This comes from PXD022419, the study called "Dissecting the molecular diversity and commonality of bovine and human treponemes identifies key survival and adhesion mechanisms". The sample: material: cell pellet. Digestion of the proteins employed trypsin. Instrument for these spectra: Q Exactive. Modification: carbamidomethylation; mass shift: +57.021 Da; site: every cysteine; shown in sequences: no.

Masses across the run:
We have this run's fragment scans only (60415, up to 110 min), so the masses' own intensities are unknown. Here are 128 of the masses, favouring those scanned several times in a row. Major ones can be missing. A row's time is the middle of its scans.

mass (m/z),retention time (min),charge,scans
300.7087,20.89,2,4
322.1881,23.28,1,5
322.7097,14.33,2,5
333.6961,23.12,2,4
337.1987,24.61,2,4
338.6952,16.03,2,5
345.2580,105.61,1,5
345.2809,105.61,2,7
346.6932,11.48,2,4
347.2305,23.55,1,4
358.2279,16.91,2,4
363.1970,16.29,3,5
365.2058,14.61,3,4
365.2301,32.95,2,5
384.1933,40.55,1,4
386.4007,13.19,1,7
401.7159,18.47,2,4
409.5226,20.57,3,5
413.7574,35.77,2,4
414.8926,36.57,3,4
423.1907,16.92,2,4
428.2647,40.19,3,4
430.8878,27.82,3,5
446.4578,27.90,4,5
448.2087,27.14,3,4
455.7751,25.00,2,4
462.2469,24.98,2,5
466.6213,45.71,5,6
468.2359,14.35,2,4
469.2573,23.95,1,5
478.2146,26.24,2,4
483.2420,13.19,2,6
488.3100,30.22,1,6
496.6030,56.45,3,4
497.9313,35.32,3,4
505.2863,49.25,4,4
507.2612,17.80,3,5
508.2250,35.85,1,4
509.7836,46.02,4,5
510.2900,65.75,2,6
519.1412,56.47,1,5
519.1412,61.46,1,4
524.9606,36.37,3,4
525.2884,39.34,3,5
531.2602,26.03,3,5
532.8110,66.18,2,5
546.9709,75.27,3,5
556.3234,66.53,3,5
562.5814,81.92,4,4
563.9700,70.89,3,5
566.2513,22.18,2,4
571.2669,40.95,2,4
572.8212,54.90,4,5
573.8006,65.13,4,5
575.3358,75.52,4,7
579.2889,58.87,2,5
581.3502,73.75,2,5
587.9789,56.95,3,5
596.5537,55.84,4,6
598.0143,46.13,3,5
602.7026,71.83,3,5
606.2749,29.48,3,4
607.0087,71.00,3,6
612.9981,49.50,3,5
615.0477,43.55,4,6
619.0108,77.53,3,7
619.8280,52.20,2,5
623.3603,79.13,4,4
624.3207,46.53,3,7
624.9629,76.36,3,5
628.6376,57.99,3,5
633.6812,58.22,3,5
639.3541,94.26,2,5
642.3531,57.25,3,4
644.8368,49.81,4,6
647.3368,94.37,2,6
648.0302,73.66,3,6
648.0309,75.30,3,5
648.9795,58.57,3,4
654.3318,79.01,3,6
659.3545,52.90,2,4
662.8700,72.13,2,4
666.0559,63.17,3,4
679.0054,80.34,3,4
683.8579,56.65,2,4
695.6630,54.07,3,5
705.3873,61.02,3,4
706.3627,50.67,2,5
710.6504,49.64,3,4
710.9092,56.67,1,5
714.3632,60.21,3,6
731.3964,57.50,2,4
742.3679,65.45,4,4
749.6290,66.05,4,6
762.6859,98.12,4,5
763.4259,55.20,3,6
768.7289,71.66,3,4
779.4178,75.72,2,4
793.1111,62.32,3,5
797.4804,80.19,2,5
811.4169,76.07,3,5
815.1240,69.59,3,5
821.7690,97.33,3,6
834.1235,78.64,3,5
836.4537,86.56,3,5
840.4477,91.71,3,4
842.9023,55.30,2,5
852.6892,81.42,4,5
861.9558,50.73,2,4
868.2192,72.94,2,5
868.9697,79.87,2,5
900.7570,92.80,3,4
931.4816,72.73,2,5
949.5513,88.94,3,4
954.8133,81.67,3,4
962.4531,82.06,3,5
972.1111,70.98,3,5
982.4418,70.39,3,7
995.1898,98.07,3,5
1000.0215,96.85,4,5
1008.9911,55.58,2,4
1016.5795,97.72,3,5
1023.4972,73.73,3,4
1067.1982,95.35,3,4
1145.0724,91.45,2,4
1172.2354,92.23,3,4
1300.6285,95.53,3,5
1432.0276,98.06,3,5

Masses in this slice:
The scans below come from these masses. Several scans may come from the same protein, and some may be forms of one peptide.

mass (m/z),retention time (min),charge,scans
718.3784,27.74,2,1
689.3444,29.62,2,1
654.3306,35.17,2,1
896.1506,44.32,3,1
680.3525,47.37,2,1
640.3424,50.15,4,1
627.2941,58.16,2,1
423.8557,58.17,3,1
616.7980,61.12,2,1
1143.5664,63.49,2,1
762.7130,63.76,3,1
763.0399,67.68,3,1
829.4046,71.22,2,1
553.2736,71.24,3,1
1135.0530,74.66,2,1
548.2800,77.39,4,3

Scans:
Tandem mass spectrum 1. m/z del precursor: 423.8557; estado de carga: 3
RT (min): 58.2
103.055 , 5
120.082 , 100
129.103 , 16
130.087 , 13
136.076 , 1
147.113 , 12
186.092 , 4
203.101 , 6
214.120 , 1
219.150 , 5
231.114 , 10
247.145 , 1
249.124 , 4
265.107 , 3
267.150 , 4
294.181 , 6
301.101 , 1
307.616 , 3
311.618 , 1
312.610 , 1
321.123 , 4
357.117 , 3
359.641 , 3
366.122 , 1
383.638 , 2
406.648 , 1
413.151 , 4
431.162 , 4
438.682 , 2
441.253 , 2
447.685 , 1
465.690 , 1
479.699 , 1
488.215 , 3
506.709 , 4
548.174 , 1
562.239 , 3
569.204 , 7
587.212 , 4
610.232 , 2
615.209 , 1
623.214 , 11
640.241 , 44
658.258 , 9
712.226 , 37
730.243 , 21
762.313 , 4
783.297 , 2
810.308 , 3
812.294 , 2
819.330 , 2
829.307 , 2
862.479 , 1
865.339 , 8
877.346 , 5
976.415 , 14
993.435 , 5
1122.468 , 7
Match: EFVNSDVFFK with a calcium ion in place of two protons (+37.947 Da); the site is not settled, 0.90
Fragment ions: 147.11 y1 +K | 294.18 y2 +F | 441.25 y3 +F | 447.69 y7(2+) | 993.44 y8 +V | 730.24 b6 | 829.31 b7 +V | 129.10 y1-H2O | 130.09 y1-NH3 | 762.31 y6-H2O | 877.35 y7-NH3 | 438.68 y7-H2O(2+) | 976.42 y8-NH3 | 488.22 y8-H2O(2+) | 562.24 y9-NH3(2+) | 712.23 b6-H2O | 249.12 a2 | 214.12 int(VN) | 219.15 int(FV-CO) | 247.15 int(FV) | 120.08 immonium F

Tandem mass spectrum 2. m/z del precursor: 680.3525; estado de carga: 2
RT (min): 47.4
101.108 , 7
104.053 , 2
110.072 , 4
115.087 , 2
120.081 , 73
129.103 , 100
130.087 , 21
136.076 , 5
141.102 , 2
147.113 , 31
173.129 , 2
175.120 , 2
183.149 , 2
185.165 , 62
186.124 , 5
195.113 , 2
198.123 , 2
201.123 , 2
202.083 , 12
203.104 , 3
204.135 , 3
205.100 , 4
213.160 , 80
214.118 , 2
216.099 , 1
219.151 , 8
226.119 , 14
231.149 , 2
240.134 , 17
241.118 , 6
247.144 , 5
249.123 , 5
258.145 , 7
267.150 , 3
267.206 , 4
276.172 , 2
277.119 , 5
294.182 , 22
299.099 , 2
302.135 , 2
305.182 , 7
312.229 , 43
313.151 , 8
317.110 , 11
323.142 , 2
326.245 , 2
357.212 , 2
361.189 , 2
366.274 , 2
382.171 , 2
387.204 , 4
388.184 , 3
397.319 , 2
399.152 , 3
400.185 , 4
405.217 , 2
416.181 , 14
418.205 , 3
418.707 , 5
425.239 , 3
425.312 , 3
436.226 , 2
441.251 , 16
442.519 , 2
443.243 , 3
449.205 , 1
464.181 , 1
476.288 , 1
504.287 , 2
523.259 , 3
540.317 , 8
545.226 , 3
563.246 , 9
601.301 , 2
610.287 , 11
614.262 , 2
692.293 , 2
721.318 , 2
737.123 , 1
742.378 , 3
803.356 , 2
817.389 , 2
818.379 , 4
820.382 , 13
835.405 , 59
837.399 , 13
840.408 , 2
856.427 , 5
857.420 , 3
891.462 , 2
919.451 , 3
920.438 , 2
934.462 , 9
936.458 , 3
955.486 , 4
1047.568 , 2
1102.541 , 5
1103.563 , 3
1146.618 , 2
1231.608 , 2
Compared with scan 1, this peptide measures about 90.15 Da heavier. Recurring here: that scan's y1, y2 and y3. Shifted by that mass: that scan's b6 to 820.38 (b7 here), b7 to 919.45 (b8 here).
Match: KEFVNSDVFFK, 0.99
Fragment ions: 147.11 y1 +K | 294.18 y2 +F | 441.25 y3 +F | 540.32 y4 +V | 742.38 y6 +SD | 856.43 y7 +N | 955.49 y8 +V | 1102.54 y9 +F | 1231.61 y10 +E | 258.15 b2 +KE | 405.22 b3 +F | 504.29 b4 +V | 820.38 b7 +NSD | 919.45 b8 +V | 129.10 y1-H2O | 130.09 y1-NH3 | 276.17 y2-H2O | 240.13 b2-H2O | 241.12 b2-NH3 | 387.20 b3-H2O | 388.18 b3-NH3 | 601.30 b5-NH3 | 803.36 b7-NH3 | 101.11 a1 | 476.29 a4 | 891.46 a8 | 299.10 int(NSD-H2O) | 302.14 int(SDV) | 317.11 int(NSD) | 361.19 int(FVN) | 416.18 int(VNSD) | 449.21 int(SDVF) | 120.08 immonium F
Likely interfering peptide: VIVIVPQSSMTGK/2 at m/z 679.89, with 204.14 y2 | 213.16 b2 | 305.18 y3 | 312.23 b3 | 425.31 b4 | 436.23 y4 | 523.26 y5 | 610.29 y6 | 934.46 y9 | 1146.62 y11

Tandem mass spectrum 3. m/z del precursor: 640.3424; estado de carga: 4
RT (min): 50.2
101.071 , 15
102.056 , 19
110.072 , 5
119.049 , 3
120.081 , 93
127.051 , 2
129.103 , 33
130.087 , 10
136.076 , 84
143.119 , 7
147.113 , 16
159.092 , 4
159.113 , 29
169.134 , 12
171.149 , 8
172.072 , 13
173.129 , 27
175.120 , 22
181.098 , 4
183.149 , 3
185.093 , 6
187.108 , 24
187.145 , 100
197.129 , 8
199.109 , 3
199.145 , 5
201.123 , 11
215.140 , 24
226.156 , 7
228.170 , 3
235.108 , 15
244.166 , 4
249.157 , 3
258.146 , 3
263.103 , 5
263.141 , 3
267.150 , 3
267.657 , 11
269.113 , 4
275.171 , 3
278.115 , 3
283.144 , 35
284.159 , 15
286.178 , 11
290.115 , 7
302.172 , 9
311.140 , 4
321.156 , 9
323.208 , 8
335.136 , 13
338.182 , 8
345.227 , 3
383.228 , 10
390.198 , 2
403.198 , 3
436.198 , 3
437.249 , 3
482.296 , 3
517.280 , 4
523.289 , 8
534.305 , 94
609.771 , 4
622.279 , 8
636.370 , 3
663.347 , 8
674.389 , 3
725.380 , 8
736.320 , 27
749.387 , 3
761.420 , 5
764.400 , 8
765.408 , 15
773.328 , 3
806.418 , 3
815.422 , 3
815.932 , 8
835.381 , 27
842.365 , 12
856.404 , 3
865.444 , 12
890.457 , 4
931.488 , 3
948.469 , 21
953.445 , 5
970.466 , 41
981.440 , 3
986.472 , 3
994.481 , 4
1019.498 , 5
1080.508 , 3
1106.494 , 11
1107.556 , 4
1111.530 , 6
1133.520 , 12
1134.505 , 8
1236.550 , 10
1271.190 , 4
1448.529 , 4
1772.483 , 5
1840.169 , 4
Match: TLSVVVDNTPPKAEIETTEPVYR, 0.99
Fragment ions: 175.12 y1 +R | 338.18 y2 +Y | 437.25 y3 +V | 534.31 y4 +P | 267.66 y4(2+) | 663.35 y5 +E | 764.40 y6 +T | 865.44 y7 +T | 994.48 y8 +E | 1107.56 y9 +I | 815.42 y14(2+) | 215.14 b2 +TL | 302.17 b3 +S | 321.16 y2-NH3 | 517.28 y4-NH3 | 806.42 y14-H2O(2+) | 197.13 b2-H2O | 284.16 b3-H2O | 383.23 b4-H2O | 482.30 b5-H2O | 187.15 a2 | 286.18 int(SVV) | 323.21 int(PPK) | 523.29 int(PPKAE) | 636.37 int(PPKAEI) | 102.06 immonium E | 136.08 immonium Y

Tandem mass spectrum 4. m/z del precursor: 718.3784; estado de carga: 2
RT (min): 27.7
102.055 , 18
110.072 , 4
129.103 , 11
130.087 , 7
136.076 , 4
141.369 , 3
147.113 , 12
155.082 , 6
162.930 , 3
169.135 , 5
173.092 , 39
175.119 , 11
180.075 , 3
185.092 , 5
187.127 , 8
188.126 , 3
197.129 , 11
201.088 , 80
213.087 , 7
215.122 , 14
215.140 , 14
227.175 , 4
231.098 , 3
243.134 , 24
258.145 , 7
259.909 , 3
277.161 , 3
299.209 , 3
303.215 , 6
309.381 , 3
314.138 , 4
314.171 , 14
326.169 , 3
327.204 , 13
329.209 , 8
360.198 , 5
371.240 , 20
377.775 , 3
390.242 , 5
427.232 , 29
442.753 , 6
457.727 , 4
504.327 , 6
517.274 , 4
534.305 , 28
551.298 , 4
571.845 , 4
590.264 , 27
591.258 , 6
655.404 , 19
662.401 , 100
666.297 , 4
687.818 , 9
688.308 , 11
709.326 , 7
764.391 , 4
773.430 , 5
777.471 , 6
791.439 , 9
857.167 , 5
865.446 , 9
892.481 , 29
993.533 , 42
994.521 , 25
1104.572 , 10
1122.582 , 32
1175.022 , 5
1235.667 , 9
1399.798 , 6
Match: AEIETTEPVYRK, 0.99
Fragment ions: 147.11 y1 +K | 303.22 y2 +R | 662.40 y5 +PVY | 791.44 y6 +E | 993.53 y8 +TT | 1122.58 y9 +E | 1235.67 y10 +I | 201.09 b2 +AE | 314.17 b3 +I | 129.10 y1-H2O | 130.09 y1-NH3 | 773.43 y6-H2O | 1104.57 y9-H2O | 173.09 a2 | 169.14 int(PV-CO) | 197.13 int(PV) | 213.09 int(ET-H2O) | 215.14 int(EI-CO) | 231.10 int(ET) | 243.13 int(EI) | 326.17 int(EPV) | 102.06 immonium E | 136.08 immonium Y

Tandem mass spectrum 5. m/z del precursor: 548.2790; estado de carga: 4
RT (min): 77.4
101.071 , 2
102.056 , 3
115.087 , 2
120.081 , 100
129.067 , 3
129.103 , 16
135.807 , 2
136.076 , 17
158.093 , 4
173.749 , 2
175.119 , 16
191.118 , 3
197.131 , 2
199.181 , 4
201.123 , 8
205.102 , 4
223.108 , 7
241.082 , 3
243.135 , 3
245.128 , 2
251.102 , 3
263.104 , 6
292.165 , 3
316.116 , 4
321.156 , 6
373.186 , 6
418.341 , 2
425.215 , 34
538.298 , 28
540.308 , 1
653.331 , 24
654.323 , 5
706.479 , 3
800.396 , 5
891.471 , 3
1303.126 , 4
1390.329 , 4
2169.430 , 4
Match: YKNPFQILEEGAFDISYR, 0.90
Fragment ions: 175.12 y1 +R | 425.22 y3 +SY | 538.30 y4 +I | 653.33 y5 +D | 800.40 y6 +F | 292.17 b2 +YK | 891.47 b7 | 158.09 y1-NH3 | 321.16 y2-NH3 | 129.07 int(GA) | 201.12 int(IS) | 223.11 int(SY-CO) | 243.14 int(LE) | 245.13 int(PF) | 251.10 int(SY) | 263.10 int(FD) | 316.12 int(EEG) | 373.19 int(PFQ) | 101.07 immonium Q | 102.06 immonium E | 120.08 immonium F | 136.08 immonium Y

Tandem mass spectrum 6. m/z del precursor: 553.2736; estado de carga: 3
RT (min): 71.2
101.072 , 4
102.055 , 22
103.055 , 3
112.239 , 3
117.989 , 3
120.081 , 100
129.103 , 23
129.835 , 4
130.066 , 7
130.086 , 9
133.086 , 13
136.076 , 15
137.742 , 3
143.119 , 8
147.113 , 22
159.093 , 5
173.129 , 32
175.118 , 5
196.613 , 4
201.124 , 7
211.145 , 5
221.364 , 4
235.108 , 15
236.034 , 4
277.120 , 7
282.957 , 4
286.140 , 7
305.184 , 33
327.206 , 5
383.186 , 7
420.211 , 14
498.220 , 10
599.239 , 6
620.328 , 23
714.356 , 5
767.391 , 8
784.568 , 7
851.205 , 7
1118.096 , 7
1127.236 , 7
Match: ETGLDFVEFSLDGTK, 0.90
Fragment ions: 147.11 y1 +K | 305.18 y3 +GT | 420.21 y4 +D | 620.33 y6 +SL | 767.39 y7 +F | 714.36 y13(2+) | 129.10 y1-H2O | 130.09 y1-NH3 | 383.19 b4-H2O | 498.22 b5-H2O | 102.06 a1 | 173.13 int(SL-CO) | 201.12 int(SL) | 235.11 int(FS) | 277.12 int(EF) | 286.14 int(GLD) | 120.08 immonium F

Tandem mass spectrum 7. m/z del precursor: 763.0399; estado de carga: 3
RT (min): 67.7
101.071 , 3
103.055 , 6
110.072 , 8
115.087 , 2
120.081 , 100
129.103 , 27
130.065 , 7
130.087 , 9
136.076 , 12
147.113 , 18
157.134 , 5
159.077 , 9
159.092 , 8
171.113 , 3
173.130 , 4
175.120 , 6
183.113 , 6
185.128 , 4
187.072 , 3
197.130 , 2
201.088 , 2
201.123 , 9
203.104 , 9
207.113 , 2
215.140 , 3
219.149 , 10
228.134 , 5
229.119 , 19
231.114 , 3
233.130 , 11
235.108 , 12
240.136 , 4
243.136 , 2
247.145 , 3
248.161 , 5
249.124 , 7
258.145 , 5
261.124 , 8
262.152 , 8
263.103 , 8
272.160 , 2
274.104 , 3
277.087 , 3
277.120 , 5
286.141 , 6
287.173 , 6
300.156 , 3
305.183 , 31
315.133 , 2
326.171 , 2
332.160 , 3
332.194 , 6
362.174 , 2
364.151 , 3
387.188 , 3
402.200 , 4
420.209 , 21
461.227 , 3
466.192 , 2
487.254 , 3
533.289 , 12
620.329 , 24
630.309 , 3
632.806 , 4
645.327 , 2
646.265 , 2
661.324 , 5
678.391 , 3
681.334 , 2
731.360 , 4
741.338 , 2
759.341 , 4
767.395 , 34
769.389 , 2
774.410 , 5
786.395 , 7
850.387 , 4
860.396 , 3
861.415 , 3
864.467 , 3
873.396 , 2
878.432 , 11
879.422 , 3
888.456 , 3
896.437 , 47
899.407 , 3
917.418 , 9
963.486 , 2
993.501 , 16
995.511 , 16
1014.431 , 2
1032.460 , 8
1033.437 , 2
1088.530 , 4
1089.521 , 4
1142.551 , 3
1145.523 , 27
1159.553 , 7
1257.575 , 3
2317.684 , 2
Relative to scan 6, the neutral mass is about 629.30 Da heavier. Recurring here: that scan's y1, y3, y4, y6 and y7.
Match: LN[Deamidated]ASDKETGLDFVEFSLDGTK, 0.98
Fragment ions: 147.11 y1 +K | 248.16 y2 +T | 305.18 y3 +G | 420.21 y4 +D | 533.29 y5 +L | 620.33 y6 +S | 767.40 y7 +F | 896.44 y8 +E | 995.51 y9 +V | 229.12 b2 +LN[Deamidated] | 300.16 b3 +A | 387.19 b4 +S | 630.31 b6 +DK | 860.40 b8 +ET | 917.42 b9 +G | 1145.52 b11 +LD | 129.10 y1-H2O | 130.09 y1-NH3 | 287.17 y3-H2O | 402.20 y4-H2O | 258.15 y5-H2O(2+) | 878.43 y8-H2O | 741.34 b7-H2O | 899.41 b9-H2O | 201.12 a2 | 272.16 a3 | 159.08 int(AS) | 171.11 int(GL) | 187.07 int(N[Deamidated]A) | 207.11 int(FS-CO) | 219.15 int(FV-CO) | 235.11 int(FS) | 247.15 int(FV) | 249.12 int(EF-CO) | 263.10 int(DF) | 274.10 int(N[Deamidated]AS) | 277.12 int(EF) | 286.14 int(GLD) | 362.17 int(DFV) | 364.15 int(EFS) | 120.08 immonium F

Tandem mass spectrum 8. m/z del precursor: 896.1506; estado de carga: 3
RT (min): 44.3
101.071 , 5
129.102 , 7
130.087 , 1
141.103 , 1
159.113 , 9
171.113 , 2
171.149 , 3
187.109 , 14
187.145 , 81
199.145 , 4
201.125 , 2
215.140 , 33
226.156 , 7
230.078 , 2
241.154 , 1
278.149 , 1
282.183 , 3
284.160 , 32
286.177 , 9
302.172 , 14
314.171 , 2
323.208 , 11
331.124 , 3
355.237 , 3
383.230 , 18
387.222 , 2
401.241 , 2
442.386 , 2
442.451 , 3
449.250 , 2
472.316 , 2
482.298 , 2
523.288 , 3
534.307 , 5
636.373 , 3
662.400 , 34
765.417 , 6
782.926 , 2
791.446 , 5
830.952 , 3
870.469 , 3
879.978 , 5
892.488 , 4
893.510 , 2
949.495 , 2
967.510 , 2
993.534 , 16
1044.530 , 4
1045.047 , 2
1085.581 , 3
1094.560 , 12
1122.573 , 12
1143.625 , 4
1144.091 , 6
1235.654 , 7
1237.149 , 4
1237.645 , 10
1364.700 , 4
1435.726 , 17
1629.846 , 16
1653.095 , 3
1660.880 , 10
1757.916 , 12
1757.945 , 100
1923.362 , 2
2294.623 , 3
Compared with scan 3, this peptide measures about 128.09 Da heavier. Recurring here: that scan's b2 and b3. Moved by the same mass: scan 3's y4 to 662.40 (y5 here), y5 to 791.45 (y6 here), y6 to 892.49 (y7 here), y7 to 993.53 (y8 here), y8 to 1122.57 (y9 here).
Match: TLSVVVDNTPPKAEIETTEPVYRK, 0.99
Fragment ions: 662.40 y5 | 791.45 y6 +E | 892.49 y7 +T | 993.53 y8 +T | 1122.57 y9 +E | 1235.65 y10 +I | 1364.70 y11 +E | 1435.73 y12 +A | 1660.88 y14 +PK | 830.95 y14(2+) | 1757.95 y15 +P | 1044.53 y18(2+) +DNT | 1143.63 y20(2+) +VV | 215.14 b2 +TL | 302.17 b3 +S | 401.24 b4 +V | 782.93 b15(2+) | 129.10 y1-H2O | 130.09 y1-NH3 | 449.25 y3-NH3 | 387.22 y6-H2O(2+) | 870.47 y15-H2O(2+) | 284.16 b3-H2O | 383.23 b4-H2O | 482.30 b5-H2O | 187.15 a2 | 159.11 int(SV-CO) | 171.15 int(VV-CO) | 187.11 int(SV) | 199.15 int(VV) | 201.13 int(LS) | 226.16 int(PK) | 230.08 int(DN) | 286.18 int(SVV) | 314.17 int(VVD) | 323.21 int(PPK) | 331.12 int(DNT) | 523.29 int(PPKAE) | 636.37 int(PPKAEI)

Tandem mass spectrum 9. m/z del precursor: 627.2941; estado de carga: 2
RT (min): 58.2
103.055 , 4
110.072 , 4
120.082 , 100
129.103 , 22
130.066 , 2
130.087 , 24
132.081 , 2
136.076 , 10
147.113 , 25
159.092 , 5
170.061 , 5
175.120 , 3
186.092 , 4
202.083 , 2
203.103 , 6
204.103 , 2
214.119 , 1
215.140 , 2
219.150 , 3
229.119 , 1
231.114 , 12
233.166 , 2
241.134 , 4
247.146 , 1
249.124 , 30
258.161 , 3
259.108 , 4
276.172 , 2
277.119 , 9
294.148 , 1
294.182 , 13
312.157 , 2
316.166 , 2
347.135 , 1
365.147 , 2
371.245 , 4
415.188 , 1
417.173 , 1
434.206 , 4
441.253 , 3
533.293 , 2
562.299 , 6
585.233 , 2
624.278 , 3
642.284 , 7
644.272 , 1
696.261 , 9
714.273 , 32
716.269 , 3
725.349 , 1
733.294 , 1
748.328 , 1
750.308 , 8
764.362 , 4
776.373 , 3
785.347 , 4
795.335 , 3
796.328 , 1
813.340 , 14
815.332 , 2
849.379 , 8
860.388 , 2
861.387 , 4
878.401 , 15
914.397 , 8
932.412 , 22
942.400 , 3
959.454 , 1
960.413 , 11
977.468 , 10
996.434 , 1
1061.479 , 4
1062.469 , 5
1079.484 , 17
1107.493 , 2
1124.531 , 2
Relative to scan 1, this peptide measures about 15.97 Da lighter. The peaks in common include that scan's y1, y2 and y3. Moved by the same mass: that scan's b6 to 714.27, b7 to 813.34, y8 to 977.47.
Match: EFVNSDVFFK + a sodium ion in place of a proton (+21.982 Da) (site open), 0.90
Fragment ions: 147.11 y1 +K | 294.18 y2 +F | 441.25 y3 +F | 764.36 y6 +SD[Cation:Na]V | 878.40 y7 +N | 977.47 y8 +V | 1124.53 y9 +F | 277.12 b2 +EF | 714.27 b6 | 813.34 b7 +V | 960.41 b8 +F | 1107.49 b9 +F | 129.10 y1-H2O | 130.09 y1-NH3 | 276.17 y2-H2O | 860.39 y7-H2O | 861.39 y7-NH3 | 959.45 y8-H2O | 259.11 b2-H2O | 696.26 b6-H2O | 795.34 b7-H2O | 942.40 b8-H2O | 249.12 a2 | 785.35 a7 | 932.41 a8 | 1079.48 a9 | 202.08 int(NS) | 214.12 int(VN) | 219.15 int(FV-CO) | 247.15 int(FV) | 120.08 immonium F

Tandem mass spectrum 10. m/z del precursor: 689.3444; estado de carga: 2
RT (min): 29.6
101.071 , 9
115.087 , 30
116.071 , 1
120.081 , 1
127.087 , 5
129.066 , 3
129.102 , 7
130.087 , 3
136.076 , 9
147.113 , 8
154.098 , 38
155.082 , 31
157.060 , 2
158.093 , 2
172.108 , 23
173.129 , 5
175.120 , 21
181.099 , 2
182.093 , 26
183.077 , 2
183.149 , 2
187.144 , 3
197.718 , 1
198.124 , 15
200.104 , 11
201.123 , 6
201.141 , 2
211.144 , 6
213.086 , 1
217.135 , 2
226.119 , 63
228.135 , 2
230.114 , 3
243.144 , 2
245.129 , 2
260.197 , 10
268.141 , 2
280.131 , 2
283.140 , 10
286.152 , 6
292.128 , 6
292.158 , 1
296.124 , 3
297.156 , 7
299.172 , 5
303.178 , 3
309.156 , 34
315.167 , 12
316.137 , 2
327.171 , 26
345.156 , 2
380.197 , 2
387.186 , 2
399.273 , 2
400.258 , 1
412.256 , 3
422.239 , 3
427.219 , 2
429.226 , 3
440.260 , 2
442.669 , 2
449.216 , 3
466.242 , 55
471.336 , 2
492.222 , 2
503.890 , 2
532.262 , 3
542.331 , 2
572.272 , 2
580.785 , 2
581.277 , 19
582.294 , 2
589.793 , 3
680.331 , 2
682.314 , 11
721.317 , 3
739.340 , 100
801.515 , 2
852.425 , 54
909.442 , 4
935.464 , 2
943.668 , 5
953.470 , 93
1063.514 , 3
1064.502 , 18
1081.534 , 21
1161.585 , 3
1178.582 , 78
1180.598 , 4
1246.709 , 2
Match: QAPQTIGTDYQR, 0.99
Fragment ions: 175.12 y1 +R | 303.18 y2 +Q | 466.24 y3 +Y | 682.31 y5 +TD | 739.34 y6 +G | 852.43 y7 +I | 953.47 y8 +T | 1081.53 y9 +Q | 1178.58 y10 +P | 589.79 y10(2+) | 200.10 b2 +QA | 297.16 b3 +P | 158.09 y1-NH3 | 286.15 y2-NH3 | 449.22 y3-NH3 | 935.46 y8-H2O | 1063.51 y9-H2O | 1064.50 y9-NH3 | 532.26 y9-H2O(2+) | 580.79 y10-H2O(2+) | 182.09 b2-H2O | 183.08 b2-NH3 | 280.13 b3-NH3 | 101.07 a1 | 172.11 a2 | 198.12 int(PQ-CO) | 226.12 int(PQ) | 230.11 int(QT) | 292.13 int(YQ) | 387.19 int(IGTD) | 136.08 immonium Y

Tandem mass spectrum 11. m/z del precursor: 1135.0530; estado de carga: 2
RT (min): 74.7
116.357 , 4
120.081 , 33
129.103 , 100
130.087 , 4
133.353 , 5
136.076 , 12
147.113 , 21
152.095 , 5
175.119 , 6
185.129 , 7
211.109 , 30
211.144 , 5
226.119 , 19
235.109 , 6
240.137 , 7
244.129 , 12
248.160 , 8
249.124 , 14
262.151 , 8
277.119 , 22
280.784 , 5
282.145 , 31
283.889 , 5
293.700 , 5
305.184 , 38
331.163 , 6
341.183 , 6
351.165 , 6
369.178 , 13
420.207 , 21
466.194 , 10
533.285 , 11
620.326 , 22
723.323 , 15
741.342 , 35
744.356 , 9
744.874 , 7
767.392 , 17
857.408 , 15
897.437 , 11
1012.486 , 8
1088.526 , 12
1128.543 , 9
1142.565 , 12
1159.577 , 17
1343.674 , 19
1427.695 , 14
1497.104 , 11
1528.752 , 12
Relative to scan 7, the neutral mass is about 18.01 Da lighter. The peaks in common include that scan's y1, y2, y3, y4, y5, y6 and y7. Moved by the same mass: scan 7's b2 to 211.11, b3 to 282.15, b4 to 369.18.
Match: LN[Ammonia-loss]ASDKETGLDFVEFSLDGTK, 0.75
Fragment ions: 147.11 y1 +K | 248.16 y2 +T | 305.18 y3 +G | 420.21 y4 +D | 533.29 y5 +L | 620.33 y6 +S | 767.39 y7 +F | 1142.57 y10 +FVE | 1427.70 y13 +GLD | 1528.75 y14 +T | 211.11 b2 +LN[Ammonia-loss] | 282.15 b3 +A | 369.18 b4 +S | 741.34 b7 +DKE | 1012.49 b10 +TGL | 129.10 y1-H2O | 130.09 y1-NH3 | 351.17 b4-H2O | 466.19 b5-H2O | 723.32 b7-H2O | 341.18 a4 | 235.11 int(FS) | 244.13 int(DK) | 249.12 int(EF-CO) | 277.12 int(EF) | 331.16 int(SDK) | 120.08 immonium F

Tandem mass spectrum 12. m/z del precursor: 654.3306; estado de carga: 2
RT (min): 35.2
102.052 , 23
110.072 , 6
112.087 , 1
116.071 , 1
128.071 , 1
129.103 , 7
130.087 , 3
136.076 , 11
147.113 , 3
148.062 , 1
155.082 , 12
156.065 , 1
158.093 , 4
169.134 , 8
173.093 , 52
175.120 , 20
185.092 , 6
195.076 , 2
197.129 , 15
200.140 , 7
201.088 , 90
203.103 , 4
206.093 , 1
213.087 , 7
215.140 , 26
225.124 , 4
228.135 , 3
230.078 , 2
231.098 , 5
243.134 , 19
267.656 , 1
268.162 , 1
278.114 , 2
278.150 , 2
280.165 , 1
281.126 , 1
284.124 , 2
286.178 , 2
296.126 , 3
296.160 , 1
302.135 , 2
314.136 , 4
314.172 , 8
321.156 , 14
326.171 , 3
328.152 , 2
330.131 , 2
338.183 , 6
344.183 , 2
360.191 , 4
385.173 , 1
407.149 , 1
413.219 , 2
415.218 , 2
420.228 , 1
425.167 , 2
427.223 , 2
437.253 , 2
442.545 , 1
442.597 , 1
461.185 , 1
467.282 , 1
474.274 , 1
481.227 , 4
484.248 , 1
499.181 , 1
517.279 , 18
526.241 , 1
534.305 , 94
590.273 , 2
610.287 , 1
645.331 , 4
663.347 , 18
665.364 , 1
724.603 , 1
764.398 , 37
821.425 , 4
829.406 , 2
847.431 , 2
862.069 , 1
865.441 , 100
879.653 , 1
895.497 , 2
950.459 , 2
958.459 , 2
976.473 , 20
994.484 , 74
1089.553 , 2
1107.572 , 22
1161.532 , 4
Relative to scan 4, the neutral mass is about 128.10 Da lighter. Recurring here: that scan's b2 and b3. Shifted by that mass: that scan's y2 to 175.12 (y1 here), y5 to 534.31 (y4 here), y6 to 663.35 (y5 here), y8 to 865.44 (y7 here), y9 to 994.48 (y8 here).
Match: AEIETTEPVYR, 0.99
Fragment ions: 175.12 y1 +R | 338.18 y2 +Y | 437.25 y3 +V | 534.31 y4 +P | 663.35 y5 +E | 764.40 y6 +T | 865.44 y7 +T | 994.48 y8 +E | 1107.57 y9 +I | 201.09 b2 +AE | 314.17 b3 +I | 158.09 y1-NH3 | 321.16 y2-NH3 | 420.23 y3-NH3 | 517.28 y4-NH3 | 847.43 y7-H2O | 976.47 y8-H2O | 1089.55 y9-H2O | 296.16 b3-H2O | 173.09 a2 | 286.18 a3 | 169.13 int(PV-CO) | 185.09 int(TT-H2O) | 197.13 int(PV) | 203.10 int(TT) | 213.09 int(ET-H2O) | 215.14 int(EI-CO) | 225.12 int(EI-H2O) | 231.10 int(ET) | 243.13 int(EI) | 326.17 int(EPV) | 328.15 int(TEP) | 344.18 int(IET) | 360.19 int(PVY) | 427.22 int(TEPV) | 112.09 immonium R-NH3 | 136.08 immonium Y

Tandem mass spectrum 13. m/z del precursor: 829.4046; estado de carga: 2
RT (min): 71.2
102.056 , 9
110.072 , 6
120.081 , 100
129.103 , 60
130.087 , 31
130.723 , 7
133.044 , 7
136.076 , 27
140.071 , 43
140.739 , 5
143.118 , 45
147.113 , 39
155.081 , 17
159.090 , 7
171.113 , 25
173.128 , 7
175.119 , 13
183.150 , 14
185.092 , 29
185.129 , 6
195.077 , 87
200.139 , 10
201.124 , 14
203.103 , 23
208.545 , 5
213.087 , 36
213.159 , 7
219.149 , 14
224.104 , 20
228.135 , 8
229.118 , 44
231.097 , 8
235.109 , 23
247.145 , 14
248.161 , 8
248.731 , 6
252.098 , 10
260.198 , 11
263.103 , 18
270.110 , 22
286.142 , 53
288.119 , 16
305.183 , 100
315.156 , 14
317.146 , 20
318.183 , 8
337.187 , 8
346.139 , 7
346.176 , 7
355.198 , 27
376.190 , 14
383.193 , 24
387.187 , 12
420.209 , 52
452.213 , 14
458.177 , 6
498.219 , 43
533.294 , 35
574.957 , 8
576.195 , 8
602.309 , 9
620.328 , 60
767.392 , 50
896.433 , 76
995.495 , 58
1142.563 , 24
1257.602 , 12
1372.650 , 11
The same neutral mass as scan 6, at another charge and at about the same time. Recurring here: that scan's y1, y3, y4, y6 and y7.
Match: ETGLDFVEFSLDGTK, 0.99
Fragment ions: 147.11 y1 +K | 248.16 y2 +T | 305.18 y3 +G | 420.21 y4 +D | 533.29 y5 +L | 620.33 y6 +S | 767.39 y7 +F | 896.43 y8 +E | 995.50 y9 +V | 1142.56 y10 +F | 1257.60 y11 +D | 231.10 b2 +ET | 288.12 b3 +G | 129.10 y1-H2O | 130.09 y1-NH3 | 602.31 y6-H2O | 213.09 b2-H2O | 270.11 b3-H2O | 383.19 b4-H2O | 498.22 b5-H2O | 102.06 a1 | 203.10 a2 | 143.12 int(GL-CO) | 171.11 int(GL) | 173.13 int(SL-CO) | 201.12 int(SL) | 219.15 int(FV-CO) | 229.12 int(LD) | 235.11 int(FS) | 247.15 int(FV) | 263.10 int(DF) | 286.14 int(GLD) | 376.19 int(LDF) | 387.19 int(TGLD) | 120.08 immonium F

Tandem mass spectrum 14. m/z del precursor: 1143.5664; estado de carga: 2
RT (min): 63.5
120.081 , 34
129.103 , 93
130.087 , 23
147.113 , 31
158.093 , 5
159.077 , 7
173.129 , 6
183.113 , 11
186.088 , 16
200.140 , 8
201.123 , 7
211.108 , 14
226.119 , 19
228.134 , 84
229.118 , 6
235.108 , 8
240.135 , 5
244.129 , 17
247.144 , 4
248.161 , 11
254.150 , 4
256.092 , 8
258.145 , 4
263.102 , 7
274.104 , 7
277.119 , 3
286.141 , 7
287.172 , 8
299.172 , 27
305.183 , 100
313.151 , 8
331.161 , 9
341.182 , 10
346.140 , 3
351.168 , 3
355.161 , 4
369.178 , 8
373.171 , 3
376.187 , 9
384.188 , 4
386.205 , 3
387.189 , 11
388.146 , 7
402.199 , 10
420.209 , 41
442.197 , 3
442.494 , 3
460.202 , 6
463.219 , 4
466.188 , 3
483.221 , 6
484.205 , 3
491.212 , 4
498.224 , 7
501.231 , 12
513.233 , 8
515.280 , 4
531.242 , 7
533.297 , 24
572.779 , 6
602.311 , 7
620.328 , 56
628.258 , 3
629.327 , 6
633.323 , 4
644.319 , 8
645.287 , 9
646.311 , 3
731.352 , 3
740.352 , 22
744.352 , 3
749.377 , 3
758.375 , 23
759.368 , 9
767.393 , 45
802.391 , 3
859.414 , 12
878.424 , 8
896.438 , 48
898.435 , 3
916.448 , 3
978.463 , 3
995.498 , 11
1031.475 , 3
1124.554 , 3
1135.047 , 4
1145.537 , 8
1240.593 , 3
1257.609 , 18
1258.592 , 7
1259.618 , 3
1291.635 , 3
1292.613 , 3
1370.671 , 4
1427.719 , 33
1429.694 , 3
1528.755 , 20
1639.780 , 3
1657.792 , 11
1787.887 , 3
Compared with scan 7, the neutral mass is about 0.98 Da lighter. Recurring here: that scan's y2, y3, y4, y5, y6, y7, y8 and y9. Moved by the same mass: scan 7's b2 to 228.13, b3 to 299.17, b4 to 386.21, b6 to 629.33, b8 to 859.41.
Match: LNASDKETGLDFVEFSLDGTK, 0.99
Fragment ions: 147.11 y1 +K | 248.16 y2 +T | 305.18 y3 +G | 420.21 y4 +D | 533.30 y5 +L | 620.33 y6 +S | 767.39 y7 +F | 896.44 y8 +E | 995.50 y9 +V | 1257.61 y11 +DF | 1370.67 y12 +L | 1427.72 y13 +G | 1528.76 y14 +T | 1657.79 y15 +E | 228.13 b2 +LN | 299.17 b3 +A | 386.21 b4 +S | 501.23 b5 +D | 629.33 b6 +K | 758.38 b7 +E | 859.41 b8 +T | 916.45 b9 +G | 572.78 b11(2+) +LD | 1291.64 b12 +F | 646.31 b12(2+) | 129.10 y1-H2O | 130.09 y1-NH3 | 287.17 y3-H2O | 402.20 y4-H2O | 515.28 y5-H2O | 602.31 y6-H2O | 749.38 y7-H2O | 878.42 y8-H2O | 1124.55 y10-H2O | 1240.59 y11-NH3 | 1639.78 y15-H2O | 211.11 b2-NH3 | 369.18 b4-NH3 | 483.22 b5-H2O | 484.21 b5-NH3 | 740.35 b7-H2O | 898.44 b9-H2O | 200.14 a2 | 1135.05 parent-NH3(2+) | 158.09 int(NA-CO) | 159.08 int(AS) | 173.13 int(SL-CO) | 183.11 int(SL-H2O) | 186.09 int(NA) | 201.12 int(SL) | 229.12 int(LD) | 235.11 int(FS) | 240.14 int(KE-H2O) | 244.13 int(DK) | 247.14 int(FV) | 256.09 int(ASD-H2O) | 258.15 int(KE) | 263.10 int(DF) | 274.10 int(ASD) | 277.12 int(EF) | 286.14 int(GLD) | 313.15 int(SDK-H2O) | 331.16 int(SDK) | 355.16 int(DKE-H2O) | 373.17 int(DKE) | 376.19 int(LDF) | 387.19 int(TGLD) | 388.15 int(NASD) | 460.20 int(SDKE) | 463.22 int(VEFS) | 491.21 int(DFVE) | 120.08 immonium F

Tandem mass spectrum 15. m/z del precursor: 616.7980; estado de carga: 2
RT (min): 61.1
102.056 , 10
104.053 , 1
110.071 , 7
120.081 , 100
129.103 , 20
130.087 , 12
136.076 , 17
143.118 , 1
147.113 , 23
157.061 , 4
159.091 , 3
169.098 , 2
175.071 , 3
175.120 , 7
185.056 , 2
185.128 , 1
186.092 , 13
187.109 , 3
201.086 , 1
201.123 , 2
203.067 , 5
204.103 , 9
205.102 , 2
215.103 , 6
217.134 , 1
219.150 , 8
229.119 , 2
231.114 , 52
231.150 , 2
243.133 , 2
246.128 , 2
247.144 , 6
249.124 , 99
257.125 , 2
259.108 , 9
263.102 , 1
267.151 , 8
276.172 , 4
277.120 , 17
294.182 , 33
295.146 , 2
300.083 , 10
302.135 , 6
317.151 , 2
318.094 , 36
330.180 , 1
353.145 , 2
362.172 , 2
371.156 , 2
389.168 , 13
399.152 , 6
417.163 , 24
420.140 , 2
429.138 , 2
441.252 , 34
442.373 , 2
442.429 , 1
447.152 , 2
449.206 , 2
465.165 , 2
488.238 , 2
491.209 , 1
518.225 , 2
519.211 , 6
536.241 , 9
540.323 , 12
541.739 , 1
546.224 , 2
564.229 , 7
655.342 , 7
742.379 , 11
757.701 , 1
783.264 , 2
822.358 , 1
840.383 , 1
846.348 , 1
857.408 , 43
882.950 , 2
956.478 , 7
Against scan 9, the neutral mass is about 20.99 Da lighter. Shared peaks include scan 9's b2, y1, y2 and y3. Shifted by that mass: that scan's y7 to 857.41, y8 to 956.48.
Match: EFVN[Deamidated]SDVFFK, 0.99
Fragment ions: 147.11 y1 +K | 294.18 y2 +F | 441.25 y3 +F | 540.32 y4 +V | 655.34 y5 +D | 742.38 y6 +S | 857.41 y7 +N[Deamidated] | 956.48 y8 +V | 277.12 b2 +EF | 129.10 y1-H2O | 130.09 y1-NH3 | 276.17 y2-H2O | 840.38 y7-NH3 | 259.11 b2-H2O | 102.06 a1 | 249.12 a2 | 175.07 int(N[Deamidated]S-CO) | 185.06 int(N[Deamidated]S-H2O) | 187.11 int(VN[Deamidated]-CO) | 203.07 int(N[Deamidated]S) | 215.10 int(VN[Deamidated]) | 219.15 int(FV-CO) | 247.14 int(FV) | 267.15 int(FF-CO) | 295.15 int(FF) | 300.08 int(N[Deamidated]SD-H2O) | 302.14 int(VN[Deamidated]S) | 318.09 int(N[Deamidated]SD) | 362.17 int(FVN[Deamidated]) | 417.16 int(VN[Deamidated]SD) | 449.21 int(FVN[Deamidated]S) | 120.08 immonium F

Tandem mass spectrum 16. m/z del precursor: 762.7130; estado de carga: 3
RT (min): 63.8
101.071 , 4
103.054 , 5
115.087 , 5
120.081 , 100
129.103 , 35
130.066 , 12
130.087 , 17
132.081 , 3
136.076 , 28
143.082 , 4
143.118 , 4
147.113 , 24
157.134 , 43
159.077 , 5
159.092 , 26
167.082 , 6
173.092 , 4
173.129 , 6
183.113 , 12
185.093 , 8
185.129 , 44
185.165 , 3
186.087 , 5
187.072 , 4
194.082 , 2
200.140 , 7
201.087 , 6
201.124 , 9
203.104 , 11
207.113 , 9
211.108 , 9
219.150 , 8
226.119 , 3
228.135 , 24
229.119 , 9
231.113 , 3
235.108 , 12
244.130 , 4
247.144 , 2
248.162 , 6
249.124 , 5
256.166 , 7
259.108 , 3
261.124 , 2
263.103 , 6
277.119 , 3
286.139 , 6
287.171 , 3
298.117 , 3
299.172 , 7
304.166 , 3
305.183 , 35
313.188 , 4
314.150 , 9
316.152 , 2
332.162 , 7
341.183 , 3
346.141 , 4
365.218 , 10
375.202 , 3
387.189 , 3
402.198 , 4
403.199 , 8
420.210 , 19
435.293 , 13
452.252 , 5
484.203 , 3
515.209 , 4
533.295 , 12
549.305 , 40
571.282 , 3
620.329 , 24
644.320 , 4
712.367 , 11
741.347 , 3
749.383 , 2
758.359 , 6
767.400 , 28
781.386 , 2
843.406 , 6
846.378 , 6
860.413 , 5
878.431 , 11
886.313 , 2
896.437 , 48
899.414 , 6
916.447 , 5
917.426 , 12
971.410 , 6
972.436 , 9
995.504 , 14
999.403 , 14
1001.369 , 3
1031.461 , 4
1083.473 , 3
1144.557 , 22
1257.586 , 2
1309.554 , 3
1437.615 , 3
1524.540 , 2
The same neutral mass as scan 14, at another charge and at about the same time. Shared peaks include that scan's y2, y3, y4, y5, y6, y7, y8 and y9.
Match: LNASDKETGLDFVEFSLDGTK, 0.99
Fragment ions: 147.11 y1 +K | 248.16 y2 +T | 305.18 y3 +G | 420.21 y4 +D | 533.30 y5 +L | 620.33 y6 +S | 767.40 y7 +F | 896.44 y8 +E | 995.50 y9 +V | 228.14 b2 +LN | 299.17 b3 +A | 916.45 b9 | 1144.56 b11 +LD | 129.10 y1-H2O | 130.09 y1-NH3 | 287.17 y3-H2O | 402.20 y4-H2O | 749.38 y7-H2O | 375.20 y7-H2O(2+) | 878.43 y8-H2O | 211.11 b2-NH3 | 484.20 b5-NH3 | 741.35 b7-NH3 | 899.41 b9-NH3 | 200.14 a2 | 159.08 int(AS) | 173.13 int(SL-CO) | 183.11 int(SL-H2O) | 186.09 int(NA) | 201.12 int(SL) | 207.11 int(FS-CO) | 219.15 int(FV-CO) | 229.12 int(LD) | 235.11 int(FS) | 244.13 int(DK) | 247.14 int(FV) | 249.12 int(EF-CO) | 259.11 int(EF-H2O) | 263.10 int(DF) | 277.12 int(EF) | 286.14 int(GLD) | 316.15 int(SLD) | 387.19 int(TGLD) | 120.08 immonium F

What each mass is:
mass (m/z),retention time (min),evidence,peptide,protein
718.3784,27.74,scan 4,AEIETTEPVYRK,Ig-like domain-containing protein (A0A0B7GQT3)
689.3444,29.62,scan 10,QAPQTIGTDYQR,Ig-like domain-containing protein (A0A0B7GQT3)
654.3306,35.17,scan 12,AEIETTEPVYR,Ig-like domain-containing protein (A0A0B7GQT3)
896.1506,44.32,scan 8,TLSVVVDNTPPKAEIETTEPVYRK,Ig-like domain-containing protein (A0A0B7GQT3)
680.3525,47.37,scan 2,KEFVNSDVFFK,Ig-like domain-containing protein (A0A0B7GQT3)
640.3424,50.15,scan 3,TLSVVVDNTPPKAEIETTEPVYR,Ig-like domain-containing protein (A0A0B7GQT3)
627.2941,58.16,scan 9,"EFVNSDVFFK and a sodium ion in place of a proton (+21.982 Da), position not fixed by the fragments",Ig-like domain-containing protein (A0A0B7GQT3)
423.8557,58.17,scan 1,EFVNSDVFFK with a calcium ion in place of two protons (+37.947 Da); the site is not settled,Ig-like domain-containing protein (A0A0B7GQT3)
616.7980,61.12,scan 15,EFVN[Deamidated]SDVFFK,Ig-like domain-containing protein (A0A0B7GQT3)
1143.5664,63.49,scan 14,LNASDKETGLDFVEFSLDGTK,Ig-like domain-containing protein (A0A0B7GQT3)
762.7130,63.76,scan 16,LNASDKETGLDFVEFSLDGTK,Ig-like domain-containing protein (A0A0B7GQT3)
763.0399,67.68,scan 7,LN[Deamidated]ASDKETGLDFVEFSLDGTK,Ig-like domain-containing protein (A0A0B7GQT3)
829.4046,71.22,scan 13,ETGLDFVEFSLDGTK,Ig-like domain-containing protein (A0A0B7GQT3)
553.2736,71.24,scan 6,ETGLDFVEFSLDGTK,Ig-like domain-containing protein (A0A0B7GQT3)
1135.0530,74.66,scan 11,LN[Ammonia-loss]ASDKETGLDFVEFSLDGTK (uncertain),"Ig-like domain-containing protein (A0A0B7GQT3), if the peptide is right"
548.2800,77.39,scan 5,YKNPFQILEEGAFDISYR,Ig-like domain-containing protein (A0A0B7GQT3)

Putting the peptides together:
- Scans 1, 2, 3, 4, 5, 6, 7, 8, 9, 10, 12, 13, 14, 15 and 16: 10 peptides of Ig-like domain-containing protein (TPHV1_120073, A0A0B7GQT3, Treponema phagedenis). These scans cover residues 21-32, 42-73, 77-94 and 107-130 of its 392 residues. Scan 11 may belong here too.